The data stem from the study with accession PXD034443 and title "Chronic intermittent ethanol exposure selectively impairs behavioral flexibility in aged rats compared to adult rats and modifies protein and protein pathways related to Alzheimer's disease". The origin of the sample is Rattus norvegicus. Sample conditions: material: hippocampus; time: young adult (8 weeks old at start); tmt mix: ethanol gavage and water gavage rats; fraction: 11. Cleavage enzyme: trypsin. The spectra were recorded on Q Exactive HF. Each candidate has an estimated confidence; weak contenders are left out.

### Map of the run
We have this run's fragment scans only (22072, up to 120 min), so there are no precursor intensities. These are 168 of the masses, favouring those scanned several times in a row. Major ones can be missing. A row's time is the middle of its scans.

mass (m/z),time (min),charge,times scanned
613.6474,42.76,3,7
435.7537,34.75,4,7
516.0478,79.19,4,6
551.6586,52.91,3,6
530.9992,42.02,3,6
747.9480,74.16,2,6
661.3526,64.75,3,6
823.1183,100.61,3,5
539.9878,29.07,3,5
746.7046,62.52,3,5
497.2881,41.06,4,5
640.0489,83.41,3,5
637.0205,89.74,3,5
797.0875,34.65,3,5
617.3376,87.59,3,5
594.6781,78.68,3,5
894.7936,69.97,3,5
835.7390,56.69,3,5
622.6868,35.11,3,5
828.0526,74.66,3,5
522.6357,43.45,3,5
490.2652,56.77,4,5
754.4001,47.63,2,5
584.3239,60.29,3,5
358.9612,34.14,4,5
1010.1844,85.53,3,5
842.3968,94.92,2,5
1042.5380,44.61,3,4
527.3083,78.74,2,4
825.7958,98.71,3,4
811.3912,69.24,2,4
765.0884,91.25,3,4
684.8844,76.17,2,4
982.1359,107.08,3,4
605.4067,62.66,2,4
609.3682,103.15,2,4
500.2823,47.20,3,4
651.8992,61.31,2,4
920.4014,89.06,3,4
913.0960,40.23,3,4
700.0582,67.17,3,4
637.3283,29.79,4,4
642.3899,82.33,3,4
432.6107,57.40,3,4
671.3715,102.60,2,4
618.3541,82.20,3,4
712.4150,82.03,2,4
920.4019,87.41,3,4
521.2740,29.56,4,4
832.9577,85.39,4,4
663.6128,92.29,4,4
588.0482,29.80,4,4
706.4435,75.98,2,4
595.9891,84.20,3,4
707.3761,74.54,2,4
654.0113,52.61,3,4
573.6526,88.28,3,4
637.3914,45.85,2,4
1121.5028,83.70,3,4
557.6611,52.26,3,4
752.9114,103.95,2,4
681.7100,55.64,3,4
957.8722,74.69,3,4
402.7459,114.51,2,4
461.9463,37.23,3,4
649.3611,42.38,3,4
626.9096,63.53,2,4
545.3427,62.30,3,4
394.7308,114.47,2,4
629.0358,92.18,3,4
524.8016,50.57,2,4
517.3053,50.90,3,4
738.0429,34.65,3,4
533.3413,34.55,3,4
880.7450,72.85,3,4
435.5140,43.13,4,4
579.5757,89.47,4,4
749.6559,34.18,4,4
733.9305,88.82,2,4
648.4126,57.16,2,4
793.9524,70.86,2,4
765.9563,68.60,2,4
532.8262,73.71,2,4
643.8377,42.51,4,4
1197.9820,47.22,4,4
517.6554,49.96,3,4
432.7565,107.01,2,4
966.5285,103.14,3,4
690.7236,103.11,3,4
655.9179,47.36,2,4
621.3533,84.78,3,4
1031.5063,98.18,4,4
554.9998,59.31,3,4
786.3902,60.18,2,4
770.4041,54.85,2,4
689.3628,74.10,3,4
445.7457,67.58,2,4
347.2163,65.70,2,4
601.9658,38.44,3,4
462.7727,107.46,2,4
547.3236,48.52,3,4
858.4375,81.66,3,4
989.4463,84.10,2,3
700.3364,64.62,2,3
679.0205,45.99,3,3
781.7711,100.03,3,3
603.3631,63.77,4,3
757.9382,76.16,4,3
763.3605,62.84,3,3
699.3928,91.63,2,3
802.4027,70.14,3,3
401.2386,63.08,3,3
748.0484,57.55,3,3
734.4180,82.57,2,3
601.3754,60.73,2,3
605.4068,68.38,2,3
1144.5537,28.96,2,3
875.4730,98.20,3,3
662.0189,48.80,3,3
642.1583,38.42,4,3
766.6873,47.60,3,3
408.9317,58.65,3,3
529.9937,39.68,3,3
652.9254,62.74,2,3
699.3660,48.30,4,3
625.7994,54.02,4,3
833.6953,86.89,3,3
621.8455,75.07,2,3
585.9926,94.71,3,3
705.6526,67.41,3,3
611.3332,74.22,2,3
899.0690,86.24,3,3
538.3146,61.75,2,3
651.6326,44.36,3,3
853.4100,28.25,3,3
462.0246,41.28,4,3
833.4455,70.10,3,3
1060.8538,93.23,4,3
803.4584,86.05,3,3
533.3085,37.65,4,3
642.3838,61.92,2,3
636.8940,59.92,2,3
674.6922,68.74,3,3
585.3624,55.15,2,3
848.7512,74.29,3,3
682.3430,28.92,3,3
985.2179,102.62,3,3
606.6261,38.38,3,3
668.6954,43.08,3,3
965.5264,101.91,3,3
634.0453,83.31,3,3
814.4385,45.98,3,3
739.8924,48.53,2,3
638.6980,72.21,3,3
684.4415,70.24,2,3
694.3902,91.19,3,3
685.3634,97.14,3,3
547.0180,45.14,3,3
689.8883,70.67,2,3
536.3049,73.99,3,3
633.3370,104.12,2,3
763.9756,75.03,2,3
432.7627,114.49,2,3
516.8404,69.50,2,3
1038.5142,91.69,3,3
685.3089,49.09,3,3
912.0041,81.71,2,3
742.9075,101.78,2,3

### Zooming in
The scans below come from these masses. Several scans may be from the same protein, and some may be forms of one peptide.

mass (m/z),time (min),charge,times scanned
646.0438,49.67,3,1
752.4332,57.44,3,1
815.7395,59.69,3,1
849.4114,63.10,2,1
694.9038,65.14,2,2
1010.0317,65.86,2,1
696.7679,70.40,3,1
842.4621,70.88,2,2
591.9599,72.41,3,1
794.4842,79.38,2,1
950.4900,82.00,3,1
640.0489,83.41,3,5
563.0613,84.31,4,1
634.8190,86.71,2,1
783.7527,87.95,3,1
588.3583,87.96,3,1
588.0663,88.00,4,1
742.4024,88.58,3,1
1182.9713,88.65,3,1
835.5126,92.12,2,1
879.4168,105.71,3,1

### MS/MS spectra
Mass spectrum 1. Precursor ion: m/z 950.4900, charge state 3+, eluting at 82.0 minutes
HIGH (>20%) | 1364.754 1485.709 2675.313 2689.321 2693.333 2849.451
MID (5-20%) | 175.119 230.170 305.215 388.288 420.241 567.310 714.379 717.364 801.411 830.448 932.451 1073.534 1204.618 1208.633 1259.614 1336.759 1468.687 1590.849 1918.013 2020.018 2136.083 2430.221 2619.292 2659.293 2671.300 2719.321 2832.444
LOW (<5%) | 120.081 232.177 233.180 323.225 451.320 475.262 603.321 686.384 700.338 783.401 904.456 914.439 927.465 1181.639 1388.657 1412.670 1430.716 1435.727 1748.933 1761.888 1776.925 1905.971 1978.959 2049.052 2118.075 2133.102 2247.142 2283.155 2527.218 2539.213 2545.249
Annotation: imm(F) at 120.081; y1 at 175.119; intact tag at 305.215; b1 at 420.241; y4 at 475.262; b2 at 567.310; y5 at 603.321; a3 at 686.384; y6-NH3 at 700.338; b3 at 714.379; y6 at 717.364; b4-H2O at 783.401; b4 at 801.411; y7 at 830.448; a5 at 904.456; b5-H2O at 914.439; y8-NH3 at 927.465; b5 at 932.451; y9 at 1073.534; y10 at 1259.614; a6 at 1336.759; b6 at 1364.754; y11 at 1388.657; y12-NH3 at 1468.687; y12 at 1485.709; b8 at 1590.849; a9 at 1748.933; b9 at 1776.925; b10 at 1905.971; y13 at 1918.013; b11 at 2020.018; y14 at 2049.052; y15-H2O at 2118.075; b12 at 2133.102; y15 at 2136.083; b13 at 2247.142; y16 at 2283.155; y17 at 2430.221; precursor at 2849.451
ID: [TMTpro]-DFFSMK[TMTpro]PEWENLNQSNVR
Estimated probability: 99%

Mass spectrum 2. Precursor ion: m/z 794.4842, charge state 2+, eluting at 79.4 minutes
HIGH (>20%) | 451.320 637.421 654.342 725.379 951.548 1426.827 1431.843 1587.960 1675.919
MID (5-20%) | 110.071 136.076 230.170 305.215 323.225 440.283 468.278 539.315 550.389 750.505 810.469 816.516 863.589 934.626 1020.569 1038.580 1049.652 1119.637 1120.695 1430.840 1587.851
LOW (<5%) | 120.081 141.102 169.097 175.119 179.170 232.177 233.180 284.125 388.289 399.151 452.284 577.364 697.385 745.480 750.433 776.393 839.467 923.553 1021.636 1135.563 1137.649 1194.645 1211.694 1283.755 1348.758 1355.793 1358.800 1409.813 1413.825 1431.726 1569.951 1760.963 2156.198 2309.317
Annotation: imm(Y) at 136.076; intact tag at 305.215; a1 at 440.283; y1 at 451.320; b1 at 468.278; b2 at 539.315; y2 at 550.389; y3 at 637.421; b3 at 654.342; a4 at 697.385; b4 at 725.379; y4 at 750.505; y5 at 863.589; a6 at 923.553; y6 at 934.626; b6 at 951.548; b7-H2O at 1020.569; b7 at 1038.580; y7 at 1049.652; b8-H2O at 1119.637; y8 at 1120.695; b8 at 1137.649; precursor at 1587.960
ID: [TMTpro]-YADALLSVK[TMTpro]
Estimated probability: 99%

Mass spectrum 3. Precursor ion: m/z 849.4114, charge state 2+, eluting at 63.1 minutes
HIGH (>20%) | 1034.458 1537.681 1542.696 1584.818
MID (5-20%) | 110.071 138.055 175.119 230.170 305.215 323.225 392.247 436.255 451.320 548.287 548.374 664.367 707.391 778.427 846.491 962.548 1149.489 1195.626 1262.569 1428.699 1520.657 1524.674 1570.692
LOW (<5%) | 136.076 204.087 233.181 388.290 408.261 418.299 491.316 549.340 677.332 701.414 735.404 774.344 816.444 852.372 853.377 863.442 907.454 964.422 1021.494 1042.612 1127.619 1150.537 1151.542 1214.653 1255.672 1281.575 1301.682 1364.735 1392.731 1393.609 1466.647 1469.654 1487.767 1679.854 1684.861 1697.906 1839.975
Annotation: y1 at 175.119; intact tag at 305.215; a1 at 408.261; b1 at 436.255; y4 at 548.287; b2 at 549.340; b3 at 664.367; y5 at 677.332; b4 at 735.404; y6-NH3 at 774.344; b6 at 907.454; b7 at 1021.494; y9 at 1034.458; y10 at 1149.489; b8 at 1150.537; b8 isotope at 1151.542; y11 at 1262.569; b9 at 1281.575
ID: [TMTpro]-MLDADGNEMIER
Estimated probability: 99%

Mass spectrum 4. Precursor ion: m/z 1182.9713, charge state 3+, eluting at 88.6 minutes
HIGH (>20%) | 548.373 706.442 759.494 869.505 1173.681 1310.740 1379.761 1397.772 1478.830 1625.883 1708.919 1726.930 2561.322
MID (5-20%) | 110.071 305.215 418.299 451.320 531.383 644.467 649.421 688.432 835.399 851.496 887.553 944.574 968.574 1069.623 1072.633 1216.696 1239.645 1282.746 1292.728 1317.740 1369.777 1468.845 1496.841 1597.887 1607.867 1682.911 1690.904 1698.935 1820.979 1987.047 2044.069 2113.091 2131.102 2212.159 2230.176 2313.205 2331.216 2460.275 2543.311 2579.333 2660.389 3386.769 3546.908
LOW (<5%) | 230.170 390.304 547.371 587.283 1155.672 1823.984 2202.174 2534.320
Annotation: imm(H) at 110.071; intact tag at 305.215; a1 at 390.304; b1 at 418.299; y1 at 451.320; b2 at 531.383; y2 at 548.373; b3 at 644.467; y3 at 649.421; y4-H2O at 688.432; y4 at 706.442; b4 at 759.494; y5-H2O at 851.496; y5 at 869.505; b5 at 887.553; b6 at 944.574; y6 at 968.574; y7 at 1069.623; b7 at 1072.633; b8-H2O at 1155.672; b8 at 1173.681; y8 at 1216.696; b20++ at 1239.645; a9 at 1282.746; b9-H2O at 1292.728; b9 at 1310.740; y9 at 1317.740; a10 at 1369.777; b10-H2O at 1379.761; b10 at 1397.772; a11 at 1468.845; b11-H2O at 1478.830; b11 at 1496.841; a12 at 1597.887; b12-H2O at 1607.867; b12 at 1625.883; a13 at 1698.935; b13-H2O at 1708.919; b13 at 1726.930; y14 at 1820.979; b14 at 1823.984; b15 at 1987.047; b16 at 2044.069; b17-H2O at 2113.091; b17 at 2131.102; a18 at 2202.174; b18-H2O at 2212.159; b18 at 2230.176; b19-H2O at 2313.205; b19 at 2331.216; b20-H2O at 2460.275; b21-H2O at 2561.322; b21 at 2579.333; precursor at 3546.908
ID: [TMTpro]-ILLDQGQTHSVETPYGSVTFTVYGTPK[TMTpro]
Estimated probability: 99%

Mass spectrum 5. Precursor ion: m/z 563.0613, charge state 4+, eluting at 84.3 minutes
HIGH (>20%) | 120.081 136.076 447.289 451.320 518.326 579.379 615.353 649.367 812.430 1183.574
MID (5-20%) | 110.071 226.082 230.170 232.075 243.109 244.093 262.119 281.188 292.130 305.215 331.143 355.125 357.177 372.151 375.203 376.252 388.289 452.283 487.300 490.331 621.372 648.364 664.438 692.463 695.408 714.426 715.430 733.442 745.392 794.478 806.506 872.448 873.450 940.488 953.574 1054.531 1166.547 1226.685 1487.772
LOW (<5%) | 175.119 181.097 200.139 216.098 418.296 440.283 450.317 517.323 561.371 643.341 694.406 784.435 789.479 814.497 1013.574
Annotation: imm(F) at 120.081; imm(Y) at 136.076; int. NE-CO at 216.098; int. NE-H2O at 226.082; int. QN at 243.109; int. NE at 244.093; int. FN at 262.119; int. YQ at 292.130; intact tag at 305.215; int. NEL at 357.177; int. QNE at 372.151; int. LFN at 375.203; b1 at 376.252; b2 at 447.289; y1 at 451.320; a3 at 490.331; b3 at 518.326; y2-H2O at 561.371; y2 at 579.379; a4 at 621.372; b4 at 649.367; y3 at 692.463; a5 at 784.435; y4-NH3 at 789.479; y4 at 806.506; b5 at 812.430; b6 at 940.488; y5 at 953.574; b7 at 1054.531; b8-NH3 at 1166.547; b8 at 1183.574
ID: [TMTpro]-AAAMYQNELFNLQK[TMTpro]
Estimated probability: 99%

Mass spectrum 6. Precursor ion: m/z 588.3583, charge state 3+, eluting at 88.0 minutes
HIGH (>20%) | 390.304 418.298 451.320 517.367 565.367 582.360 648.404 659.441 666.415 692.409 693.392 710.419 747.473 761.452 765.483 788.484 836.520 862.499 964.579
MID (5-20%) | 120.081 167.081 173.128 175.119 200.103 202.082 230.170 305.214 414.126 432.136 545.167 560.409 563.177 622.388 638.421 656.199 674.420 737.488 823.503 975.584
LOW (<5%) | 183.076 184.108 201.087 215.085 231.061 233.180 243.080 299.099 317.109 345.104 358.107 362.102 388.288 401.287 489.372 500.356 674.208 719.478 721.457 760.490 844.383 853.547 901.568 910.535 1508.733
Annotation: y1 at 175.119; intact tag at 305.214; a1 at 390.304; y3 at 401.287; b1 at 418.298; a2 at 489.372; y4 at 500.356; b2 at 517.367; a3 at 560.409; precursor-H2O+++ at 582.360; b4 at 659.441; y6 at 674.420; a5 at 760.490; y7 at 761.452; b5 at 788.484; y8 at 862.499; b6 at 901.568; y9 at 975.584
ID: [TMTpro]-LVAAELTSSSVLIR
Estimated probability: 99%
Likely also present: [TMTpro]-IFTVAQMDDNSIQMK[TMTpro] [z=4] - y1 at 451.320; b2 at 565.367; b3 at 666.415; y3 at 710.419; b4 at 765.483; y4 at 823.503; b5 at 836.520; y5 at 910.535; b6 at 964.579

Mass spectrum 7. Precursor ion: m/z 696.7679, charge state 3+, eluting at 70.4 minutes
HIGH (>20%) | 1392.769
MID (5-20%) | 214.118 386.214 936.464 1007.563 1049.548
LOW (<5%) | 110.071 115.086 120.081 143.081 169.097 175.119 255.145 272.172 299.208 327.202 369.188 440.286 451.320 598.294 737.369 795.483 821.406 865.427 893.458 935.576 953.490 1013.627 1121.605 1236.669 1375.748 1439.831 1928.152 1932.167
Annotation: imm(F) at 120.081; y1 at 451.320; b3 at 1013.627; b7 at 1439.831
ID: [TMTpro]-EK[TMTpro]FPSIEVVK[TMTpro]
Estimated probability: 90%

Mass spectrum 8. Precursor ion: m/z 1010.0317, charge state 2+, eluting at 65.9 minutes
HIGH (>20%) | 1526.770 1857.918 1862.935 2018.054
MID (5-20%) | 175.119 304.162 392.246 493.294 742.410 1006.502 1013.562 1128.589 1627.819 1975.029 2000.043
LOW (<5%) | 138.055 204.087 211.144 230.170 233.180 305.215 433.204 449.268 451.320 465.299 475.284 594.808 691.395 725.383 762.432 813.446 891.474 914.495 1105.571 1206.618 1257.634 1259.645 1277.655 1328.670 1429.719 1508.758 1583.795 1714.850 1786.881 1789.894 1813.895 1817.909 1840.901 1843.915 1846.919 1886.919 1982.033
Annotation: y1 at 175.119; int. PL at 211.144; y2 at 304.162; intact tag at 305.215; b1 at 392.246; y3 at 433.204; a2 at 465.299; b2-H2O at 475.284; b2 at 493.294; b4 at 691.395; y6-NH3 at 725.383; y6 at 742.410; b5 at 762.432; y7 at 813.446; b6 at 891.474; y8 at 914.495; b7 at 1006.502; y9 at 1013.562; b8 at 1105.571; y10 at 1128.589; b9 at 1206.618; y11 at 1257.634; b10-H2O at 1259.645; b10 at 1277.655; y12 at 1328.670; y13 at 1429.719; y14-H2O at 1508.758; y14 at 1526.770; y15 at 1627.819
ID: [TMTpro]-STPTAEDVTAPLVEER
Estimated probability: 99%

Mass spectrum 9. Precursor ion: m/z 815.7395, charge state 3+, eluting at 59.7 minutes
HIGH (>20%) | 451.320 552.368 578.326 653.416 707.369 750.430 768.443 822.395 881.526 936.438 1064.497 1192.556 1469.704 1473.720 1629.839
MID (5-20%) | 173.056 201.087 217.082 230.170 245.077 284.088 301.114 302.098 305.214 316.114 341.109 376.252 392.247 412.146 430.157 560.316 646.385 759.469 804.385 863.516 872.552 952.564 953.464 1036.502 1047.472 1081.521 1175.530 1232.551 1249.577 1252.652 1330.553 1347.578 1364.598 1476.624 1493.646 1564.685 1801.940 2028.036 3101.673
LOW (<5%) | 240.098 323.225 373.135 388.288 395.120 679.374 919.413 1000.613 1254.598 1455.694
Annotation: int. GD at 173.056; int. EA at 201.087; int. DT at 217.082; int. ED at 245.077; int. GDE-H2O at 284.088; int. QGD at 301.114; int. GDE at 302.098; intact tag at 305.214; int. DEA at 316.114; int. GDEA at 373.135; b1 at 392.247; int. QGDE at 430.157; y1 at 451.320; y2 at 552.368; b2-H2O at 560.316; b2 at 578.326; y3 at 653.416; a3 at 679.374; b3 at 707.369; y4-H2O at 750.430; y4 at 768.443; b4-H2O at 804.385; b4 at 822.395; y5-H2O at 863.516; y5 at 881.526; b5-NH3 at 919.413; b5 at 936.438; y6 at 952.564; a6 at 1036.502; b6-NH3 at 1047.472; b6 at 1064.497; b7-NH3 at 1175.530; b7 at 1192.556; b8-NH3 at 1232.551; b8 at 1249.577; b9-NH3 at 1347.578; b9 at 1364.598; b10-NH3 at 1476.624; b10 at 1493.646; b11 at 1564.685
ID: [TMTpro]-SWEDNQQGDEALDTTK[TMTpro]
Estimated probability: 99%

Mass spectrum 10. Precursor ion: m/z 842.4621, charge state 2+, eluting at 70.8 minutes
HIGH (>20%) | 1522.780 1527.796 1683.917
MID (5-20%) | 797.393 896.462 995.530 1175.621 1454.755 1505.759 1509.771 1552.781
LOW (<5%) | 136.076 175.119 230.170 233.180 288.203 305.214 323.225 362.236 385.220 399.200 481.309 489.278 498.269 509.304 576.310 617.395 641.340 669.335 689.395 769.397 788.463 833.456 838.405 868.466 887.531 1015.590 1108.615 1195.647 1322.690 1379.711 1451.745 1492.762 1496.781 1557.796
Annotation: y1 at 175.119; y2 at 288.203; intact tag at 305.214; b1 at 362.236; y3-NH3 at 385.220; a2 at 481.309; y4 at 489.278; b2 at 509.304; y5 at 576.310; a3 at 641.340; b3 at 669.335; y6 at 689.395; a4 at 769.397; y7 at 788.463; b4 at 797.393; precursor-H2O++ at 833.456; a5 at 868.466; y8 at 887.531; b5 at 896.462; b6 at 995.530; y9 at 1015.590; b7 at 1108.615; y10 at 1175.621; b8 at 1195.647; y11 at 1322.690; precursor at 1683.917
ID: [TMTpro]-GFC[Carbamidomethyl]QVVISSNLR
Estimated probability: 99%

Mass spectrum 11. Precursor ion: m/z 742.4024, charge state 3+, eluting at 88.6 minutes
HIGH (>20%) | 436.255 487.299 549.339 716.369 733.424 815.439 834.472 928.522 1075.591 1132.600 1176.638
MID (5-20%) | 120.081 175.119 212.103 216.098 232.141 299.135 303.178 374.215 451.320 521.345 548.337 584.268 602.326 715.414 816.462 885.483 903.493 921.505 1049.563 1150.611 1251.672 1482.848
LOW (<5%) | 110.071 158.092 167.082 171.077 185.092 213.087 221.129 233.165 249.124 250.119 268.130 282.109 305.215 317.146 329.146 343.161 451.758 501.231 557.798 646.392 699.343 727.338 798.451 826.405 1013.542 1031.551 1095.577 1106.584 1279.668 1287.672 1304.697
Annotation: imm(F) at 120.081; y1-NH3 at 158.092; int. PS-H2O at 167.082; y1 at 175.119; int. PS at 185.092; int. SQ at 216.098; int. TF-CO at 221.129; y2 at 232.141; int. TF at 249.124; int. TSQ-H2O at 299.135; y3 at 303.178; intact tag at 305.215; int. TSQ at 317.146; int. VND at 329.146; int. NDL at 343.161; y4 at 374.215; b1 at 436.255; y5 at 487.299; int. PSTSQ at 501.231; a2 at 521.345; b2 at 549.339; y6 at 602.326; b3 at 646.392; y7-NH3 at 699.343; b4-H2O at 715.414; y7 at 716.369; b4 at 733.424; y8 at 815.439; b5-H2O at 816.462; b5 at 834.472; b6-H2O at 903.493; b6 at 921.505; y9 at 928.522; b7-H2O at 1031.551; b7 at 1049.563; y10 at 1075.591; b8-H2O at 1132.600; b8 at 1150.611; y11 at 1176.638; b9-H2O at 1279.668; y12-NH3 at 1287.672; y12 at 1304.697
ID: [TMTpro]-MIPSTSQTFLVNDLAAGR
Estimated probability: 99%

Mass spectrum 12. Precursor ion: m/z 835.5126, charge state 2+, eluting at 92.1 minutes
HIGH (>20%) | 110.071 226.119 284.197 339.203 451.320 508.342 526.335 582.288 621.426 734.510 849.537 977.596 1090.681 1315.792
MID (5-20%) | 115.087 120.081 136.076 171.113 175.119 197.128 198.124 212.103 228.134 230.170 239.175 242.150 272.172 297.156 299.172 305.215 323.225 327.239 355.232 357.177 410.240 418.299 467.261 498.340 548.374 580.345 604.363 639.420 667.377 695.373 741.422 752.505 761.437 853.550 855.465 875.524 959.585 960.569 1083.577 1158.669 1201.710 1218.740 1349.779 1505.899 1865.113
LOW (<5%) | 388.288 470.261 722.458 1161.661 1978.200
Annotation: b2 at 171.113; int. PQ-CO at 198.124; int. PQ at 226.119; int. QI at 242.150; b3 at 284.197; int. APQ at 297.156; intact tag at 305.215; a4 at 327.239; int. PQI at 339.203; b4 at 355.232; int. IQD at 357.177; int. IAPQ at 410.240; y1 at 451.320; int. PQIQ at 467.261; int. IQDL at 470.261; y2 at 508.342; b6 at 580.345; int. PQIQD at 582.288; y3 at 621.426; int. PQIQDL at 695.373; y4 at 734.510; y5 at 849.537; y6-H2O at 959.585; y6-NH3 at 960.569; y6 at 977.596; y7 at 1090.681; y8 at 1218.740; y9 at 1315.792
ID: LGIAPQIQDLLGK[TMTpro]
Estimated probability: 99%

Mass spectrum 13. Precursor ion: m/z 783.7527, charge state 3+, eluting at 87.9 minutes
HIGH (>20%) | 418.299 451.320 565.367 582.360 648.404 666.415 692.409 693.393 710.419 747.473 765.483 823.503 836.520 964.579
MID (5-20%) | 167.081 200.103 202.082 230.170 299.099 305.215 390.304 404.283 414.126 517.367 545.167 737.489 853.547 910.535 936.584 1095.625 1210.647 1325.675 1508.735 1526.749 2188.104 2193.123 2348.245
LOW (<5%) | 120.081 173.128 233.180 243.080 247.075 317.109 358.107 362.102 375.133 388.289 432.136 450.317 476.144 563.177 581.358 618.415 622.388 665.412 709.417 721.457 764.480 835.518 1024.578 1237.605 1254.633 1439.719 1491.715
Annotation: imm(F) at 120.081; int. AQ at 200.103; int. NS at 202.082; int. MD at 247.075; int. DNS-H2O at 299.099; intact tag at 305.215; int. DNS at 317.109; int. MDD at 362.102; int. QMD at 375.133; a1 at 390.304; b1 at 418.299; int. DDNS at 432.136; y1 at 451.320; int. MDDN at 476.144; b2 at 565.367; y2 at 582.360; b3-H2O at 648.404; b3 at 666.415; y3-H2O at 692.409; y3-NH3 at 693.393; y3 at 710.419; a4 at 737.489; b4-H2O at 747.473; b4 at 765.483; y4 at 823.503; b5 at 836.520; y5 at 910.535; a6 at 936.584; b6 at 964.579; y6 at 1024.578; b7 at 1095.625; b8 at 1210.647; y8-NH3 at 1237.605; y8 at 1254.633; b9 at 1325.675; b10 at 1439.719; b11-H2O at 1508.735; b11 at 1526.749
ID: [TMTpro]-IFTVAQMDDNSIQMK[TMTpro]
Estimated probability: 99%

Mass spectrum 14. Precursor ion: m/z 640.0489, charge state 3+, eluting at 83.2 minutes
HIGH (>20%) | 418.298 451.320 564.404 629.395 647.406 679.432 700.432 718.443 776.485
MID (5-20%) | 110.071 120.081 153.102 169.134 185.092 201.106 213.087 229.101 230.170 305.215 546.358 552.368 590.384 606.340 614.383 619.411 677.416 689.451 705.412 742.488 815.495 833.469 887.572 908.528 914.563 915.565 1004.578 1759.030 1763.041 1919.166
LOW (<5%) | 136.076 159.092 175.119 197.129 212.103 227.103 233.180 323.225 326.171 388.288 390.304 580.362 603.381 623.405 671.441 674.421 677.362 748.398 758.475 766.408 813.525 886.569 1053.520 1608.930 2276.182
Annotation: int. PV-CO at 169.134; int. PD-CO at 185.092; int. PV at 197.129; int. PM-CO at 201.106; int. PD at 213.087; int. PM at 229.101; intact tag at 305.215; int. PDL at 326.171; a1 at 390.304; b1 at 418.298; y1 at 451.320; b2 at 546.358; y2 at 564.404; a3 at 619.411; b3-H2O at 629.395; b3 at 647.406; y3 at 679.432; b4-H2O at 700.432; b4 at 718.443; y4-H2O at 758.475; y4 at 776.485; b5 at 815.495; a6 at 886.569; b6 at 914.563; y6 at 1004.578
ID: [TMTpro]-LQTAPVPMPDLK[TMTpro]
Estimated probability: 99%

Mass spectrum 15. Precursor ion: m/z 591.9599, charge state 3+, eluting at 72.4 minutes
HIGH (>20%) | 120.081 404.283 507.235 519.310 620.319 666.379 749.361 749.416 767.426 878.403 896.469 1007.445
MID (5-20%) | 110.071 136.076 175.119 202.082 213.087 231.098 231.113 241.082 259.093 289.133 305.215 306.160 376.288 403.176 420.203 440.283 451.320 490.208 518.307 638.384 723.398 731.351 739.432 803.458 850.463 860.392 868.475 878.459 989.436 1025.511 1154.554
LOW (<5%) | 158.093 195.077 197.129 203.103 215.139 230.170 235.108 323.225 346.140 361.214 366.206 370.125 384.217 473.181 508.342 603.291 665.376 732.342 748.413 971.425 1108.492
Annotation: imm(F) at 120.081; y1-NH3 at 158.093; y1 at 175.119; int. SN at 202.082; int. TE-CO at 203.103; int. TE-H2O at 213.087; int. TE at 231.098; int. EE-H2O at 241.082; int. EE at 259.093; y2-NH3 at 289.133; intact tag at 305.215; y2 at 306.160; a1 at 376.288; y3-NH3 at 403.176; b1 at 404.283; y3 at 420.203; y4-NH3 at 490.208; y4 at 507.235; b2 at 519.310; y5-NH3 at 603.291; y5 at 620.319; a3 at 638.384; b3 at 666.379; y6-H2O at 731.351; a4 at 739.432; y6 at 749.361; b4-H2O at 749.416; b4 at 767.426; y7-H2O at 860.392; a5 at 868.475; y7 at 878.403; b5-H2O at 878.459; b5 at 896.469; y8-H2O at 989.436; y8 at 1007.445; b6 at 1025.511; y9 at 1108.492; b7 at 1154.554
ID: [TMTpro]-VDFTEEEISNMR
Estimated probability: 99%

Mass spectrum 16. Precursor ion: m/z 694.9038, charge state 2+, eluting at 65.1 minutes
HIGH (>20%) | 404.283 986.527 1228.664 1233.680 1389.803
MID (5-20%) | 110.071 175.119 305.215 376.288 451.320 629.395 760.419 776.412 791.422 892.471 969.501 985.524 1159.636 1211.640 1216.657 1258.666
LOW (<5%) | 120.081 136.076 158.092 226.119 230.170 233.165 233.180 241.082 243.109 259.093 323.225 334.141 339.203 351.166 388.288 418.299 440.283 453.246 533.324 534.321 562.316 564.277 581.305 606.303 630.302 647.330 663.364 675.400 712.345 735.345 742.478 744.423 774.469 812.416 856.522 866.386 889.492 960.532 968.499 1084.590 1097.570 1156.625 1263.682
Annotation: y1-NH3 at 158.092; y1 at 175.119; intact tag at 305.215; a1 at 376.288; b1 at 404.283; b3 at 629.395; y5-NH3 at 630.302; y5 at 647.330; b4 at 742.478; y6 at 760.419; b5 at 856.522; y8-NH3 at 968.499; y8 at 985.524
ID: [TMTpro]-VPQLNQMVR
Estimated probability: 99%

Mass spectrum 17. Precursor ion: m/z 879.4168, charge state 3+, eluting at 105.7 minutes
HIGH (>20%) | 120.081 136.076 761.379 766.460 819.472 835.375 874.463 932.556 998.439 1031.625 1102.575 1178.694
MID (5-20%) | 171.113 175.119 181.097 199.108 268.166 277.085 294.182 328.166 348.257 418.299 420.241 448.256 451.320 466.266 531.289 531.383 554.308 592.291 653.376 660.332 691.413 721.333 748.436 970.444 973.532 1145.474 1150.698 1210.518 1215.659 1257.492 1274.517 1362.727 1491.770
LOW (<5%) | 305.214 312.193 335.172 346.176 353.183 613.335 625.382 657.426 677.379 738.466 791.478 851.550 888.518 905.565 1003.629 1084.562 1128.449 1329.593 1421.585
Annotation: imm(F) at 120.081; imm(Y) at 136.076; y1 at 175.119; intact tag at 305.214; b1 at 420.241; y4 at 531.289; b3 at 592.291; y5 at 660.332; b4 at 721.333; y6 at 761.379; b5 at 835.375; y7 at 874.463; a6 at 970.444; y8 at 973.532; b6 at 998.439; y9-H2O at 1084.562; y9 at 1102.575; b7-NH3 at 1128.449; b7 at 1145.474; b8-CH4SO at 1210.518; y10 at 1215.659; b8-NH3 at 1257.492; b8 at 1274.517; y11 at 1362.727; b9 at 1421.585; y12 at 1491.770
ID: [TMTpro]-N[Deamidated]GDENYM[Oxidation]EFLEVLTEQLDR
Estimated probability: 99%

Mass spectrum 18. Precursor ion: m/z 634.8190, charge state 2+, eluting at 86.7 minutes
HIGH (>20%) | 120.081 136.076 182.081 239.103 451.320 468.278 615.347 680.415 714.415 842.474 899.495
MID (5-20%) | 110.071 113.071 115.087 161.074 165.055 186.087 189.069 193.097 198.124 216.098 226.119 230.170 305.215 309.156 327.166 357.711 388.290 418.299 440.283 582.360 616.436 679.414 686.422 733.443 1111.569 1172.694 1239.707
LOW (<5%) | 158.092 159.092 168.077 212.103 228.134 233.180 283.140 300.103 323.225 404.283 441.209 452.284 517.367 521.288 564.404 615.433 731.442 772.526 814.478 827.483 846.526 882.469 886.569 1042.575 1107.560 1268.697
Annotation: imm(F) at 120.081; imm(Y) at 136.076; int. QG-CO at 158.092; int. GM-CO at 161.074; y1 at 182.081; int. QG at 186.087; int. GM at 189.069; int. VQ at 228.134; y2 at 239.103; intact tag at 305.215; a1 at 440.283; b1 at 468.278; b2 at 615.347; a3 at 686.422; b3 at 714.415; a4 at 814.478; b4 at 842.474; b5-NH3 at 882.469; b5 at 899.495
ID: [TMTpro]-YFVQGMGY
Estimated probability: 99%

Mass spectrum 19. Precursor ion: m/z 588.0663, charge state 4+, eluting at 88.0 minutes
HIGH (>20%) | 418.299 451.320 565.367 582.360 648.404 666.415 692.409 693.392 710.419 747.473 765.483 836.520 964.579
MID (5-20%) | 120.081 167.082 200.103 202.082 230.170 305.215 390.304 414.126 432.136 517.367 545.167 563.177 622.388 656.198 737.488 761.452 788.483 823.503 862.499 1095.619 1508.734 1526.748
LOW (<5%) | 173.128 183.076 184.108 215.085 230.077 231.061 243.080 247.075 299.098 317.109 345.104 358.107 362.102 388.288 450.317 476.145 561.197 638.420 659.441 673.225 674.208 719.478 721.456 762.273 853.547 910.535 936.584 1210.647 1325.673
The same neutral mass as scan 13, in a different charge state and at about the same time. Shared peaks include that scan's b8, b9, b11, y1, y2, y3, y4 and y5.
Annotation: imm(F) at 120.081; int. AQ at 200.103; int. NS at 202.082; int. DN at 230.077; int. DD at 231.061; int. MD at 247.075; int. DNS-H2O at 299.098; intact tag at 305.215; int. DNS at 317.109; int. DDN at 345.104; int. MDD at 362.102; a1 at 390.304; b1 at 418.299; int. DDNS at 432.136; y1 at 451.320; int. MDDN at 476.145; b2 at 565.367; y2 at 582.360; a3 at 638.420; b3-H2O at 648.404; b3 at 666.415; y3-H2O at 692.409; y3-NH3 at 693.392; y3 at 710.419; a4 at 737.488; b4-H2O at 747.473; b4 at 765.483; y4 at 823.503; b5 at 836.520; y5 at 910.535; a6 at 936.584; b6 at 964.579; b7 at 1095.619; b8 at 1210.647; b9 at 1325.673; b11-H2O at 1508.734; b11 at 1526.748
ID: [TMTpro]-IFTVAQMDDNSIQMK[TMTpro]
Estimated probability: 99%
Likely also present: [TMTpro]-LVAAELTSSSVLIR [z=3] - b2 at 517.367; b4 at 659.441; y7 at 761.452; b5 at 788.483; y8 at 862.499

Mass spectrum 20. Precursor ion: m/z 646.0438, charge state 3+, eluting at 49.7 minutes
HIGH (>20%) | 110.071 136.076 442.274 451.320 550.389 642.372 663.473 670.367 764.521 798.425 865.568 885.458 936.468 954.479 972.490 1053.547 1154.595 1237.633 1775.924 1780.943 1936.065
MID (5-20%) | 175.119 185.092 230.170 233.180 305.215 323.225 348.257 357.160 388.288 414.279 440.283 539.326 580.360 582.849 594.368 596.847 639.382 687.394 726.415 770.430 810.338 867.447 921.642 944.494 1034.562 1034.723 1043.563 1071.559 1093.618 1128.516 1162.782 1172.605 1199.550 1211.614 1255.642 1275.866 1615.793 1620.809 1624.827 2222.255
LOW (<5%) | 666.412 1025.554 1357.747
Annotation: imm(H) at 110.071; intact tag at 305.215; int. PMQ at 357.160; a1 at 414.279; b1 at 442.274; y1 at 451.320; b2 at 539.326; y2 at 550.389; a3 at 642.372; y3 at 663.473; b3 at 670.367; y4 at 764.521; a4 at 770.430; b4 at 798.425; y5 at 865.568; b5-H2O at 867.447; b5 at 885.458; a6 at 944.494; b6-H2O at 954.479; b6 at 972.490; a7 at 1043.563; b7-H2O at 1053.547; b7 at 1071.559; b8-H2O at 1154.595; b8 at 1172.605; b9-H2O at 1255.642
ID: [TMTpro]-HPMQSSVTTIVK[TMTpro]
Estimated probability: 99%

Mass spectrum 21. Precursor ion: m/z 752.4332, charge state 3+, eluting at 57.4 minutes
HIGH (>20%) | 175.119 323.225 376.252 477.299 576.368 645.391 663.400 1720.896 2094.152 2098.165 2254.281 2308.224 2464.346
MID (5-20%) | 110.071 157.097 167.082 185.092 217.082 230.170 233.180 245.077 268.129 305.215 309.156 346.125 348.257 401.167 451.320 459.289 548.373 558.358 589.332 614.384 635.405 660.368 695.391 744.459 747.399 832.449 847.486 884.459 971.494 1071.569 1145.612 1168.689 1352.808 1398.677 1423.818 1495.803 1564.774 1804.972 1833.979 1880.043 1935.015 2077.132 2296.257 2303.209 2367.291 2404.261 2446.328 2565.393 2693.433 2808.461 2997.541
Annotation: intact tag at 305.215; y1 at 451.320; y2 at 614.384; b7 at 1423.818; b10 at 1804.972
ID: [TMTpro]-LK[TMTpro]NDNTEAFYK[TMTpro]
Estimated probability: 90%

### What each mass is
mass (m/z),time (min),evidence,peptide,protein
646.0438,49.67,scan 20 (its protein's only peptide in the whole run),[TMTpro]-HPMQSSVTTIVK[TMTpro],Tmem63c (rests on one peptide)
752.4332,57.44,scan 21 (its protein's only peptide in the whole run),[TMTpro]-LK[TMTpro]NDNTEAFYK[TMTpro],Dnajc3 (rests on one peptide)
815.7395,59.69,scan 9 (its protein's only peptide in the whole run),[TMTpro]-SWEDNQQGDEALDTTK[TMTpro],Spock2 (rests on one peptide)
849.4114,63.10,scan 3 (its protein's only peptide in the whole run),[TMTpro]-MLDADGNEMIER,Micu2 (rests on one peptide)
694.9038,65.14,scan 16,[TMTpro]-VPQLNQMVR,Tfrc
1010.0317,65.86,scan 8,[TMTpro]-STPTAEDVTAPLVEER,Mapt
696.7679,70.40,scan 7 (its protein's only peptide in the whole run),[TMTpro]-EK[TMTpro]FPSIEVVK[TMTpro],Tifa (rests on one peptide)
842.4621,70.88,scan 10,[TMTpro]-GFC[Carbamidomethyl]QVVISSNLR,Slc12a5
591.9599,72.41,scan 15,[TMTpro]-VDFTEEEISNMR,Iqgap2
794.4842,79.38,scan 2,[TMTpro]-YADALLSVK[TMTpro],Iqgap2
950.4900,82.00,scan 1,[TMTpro]-DFFSMK[TMTpro]PEWENLNQSNVR,Slc12a5
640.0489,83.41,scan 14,[TMTpro]-LQTAPVPMPDLK[TMTpro],Mapt
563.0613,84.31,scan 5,[TMTpro]-AAAMYQNELFNLQK[TMTpro],Iqgap2
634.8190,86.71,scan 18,[TMTpro]-YFVQGMGY,Ndrg2 (or a close relative)
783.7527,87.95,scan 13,[TMTpro]-IFTVAQMDDNSIQMK[TMTpro],Slc12a5 (or a close relative)
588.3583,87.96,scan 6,[TMTpro]-LVAAELTSSSVLIR,Lrfn1
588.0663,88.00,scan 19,[TMTpro]-IFTVAQMDDNSIQMK[TMTpro],Slc12a5 (or a close relative)
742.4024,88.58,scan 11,[TMTpro]-MIPSTSQTFLVNDLAAGR,Lrfn1
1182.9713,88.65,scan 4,[TMTpro]-ILLDQGQTHSVETPYGSVTFTVYGTPK[TMTpro],Ndrg2
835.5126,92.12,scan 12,LGIAPQIQDLLGK[TMTpro],Iqgap2
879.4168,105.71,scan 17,[TMTpro]-N[Deamidated]GDENYM[Oxidation]EFLEVLTEQLDR,Slc12a5

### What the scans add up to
- Scans 1, 10, 13, 17 and 19: 4 peptides of Solute carrier family 12 member 5 (Slc12a5, Q63633). These scans cover residues 763-774, 881-895, 1054-1071 and 1105-1123 of its 1139 residues. 1 of the peptides could also come from a close relative.
- Scans 2, 5, 12 and 15: 4 peptides of IQ motif containing GTPase activating protein 2 (Iqgap2, A0A8I6AM38). These scans cover residues 159-183, 340-353 and 412-420 of its 1575 residues.
- Scans 4 and 18: 2 peptides of Protein NDRG2 (Ndrg2, Q8VBU2). These scans cover residues 33-59 and 309-316 of its 371 residues. 1 of the peptides could also come from a close relative.
- Scans 6 and 11: 2 peptides of Leucine-rich repeat and fibronectin type III domain-containing protein 1 (Lrfn1, P0C7J6). These scans cover residues 428-441 and 470-487 of its 766 residues.
- Scans 8 and 14: 2 peptides of Microtubule-associated protein tau (Mapt, P19332). These scans cover residues 57-72 and 554-565 of its 752 residues.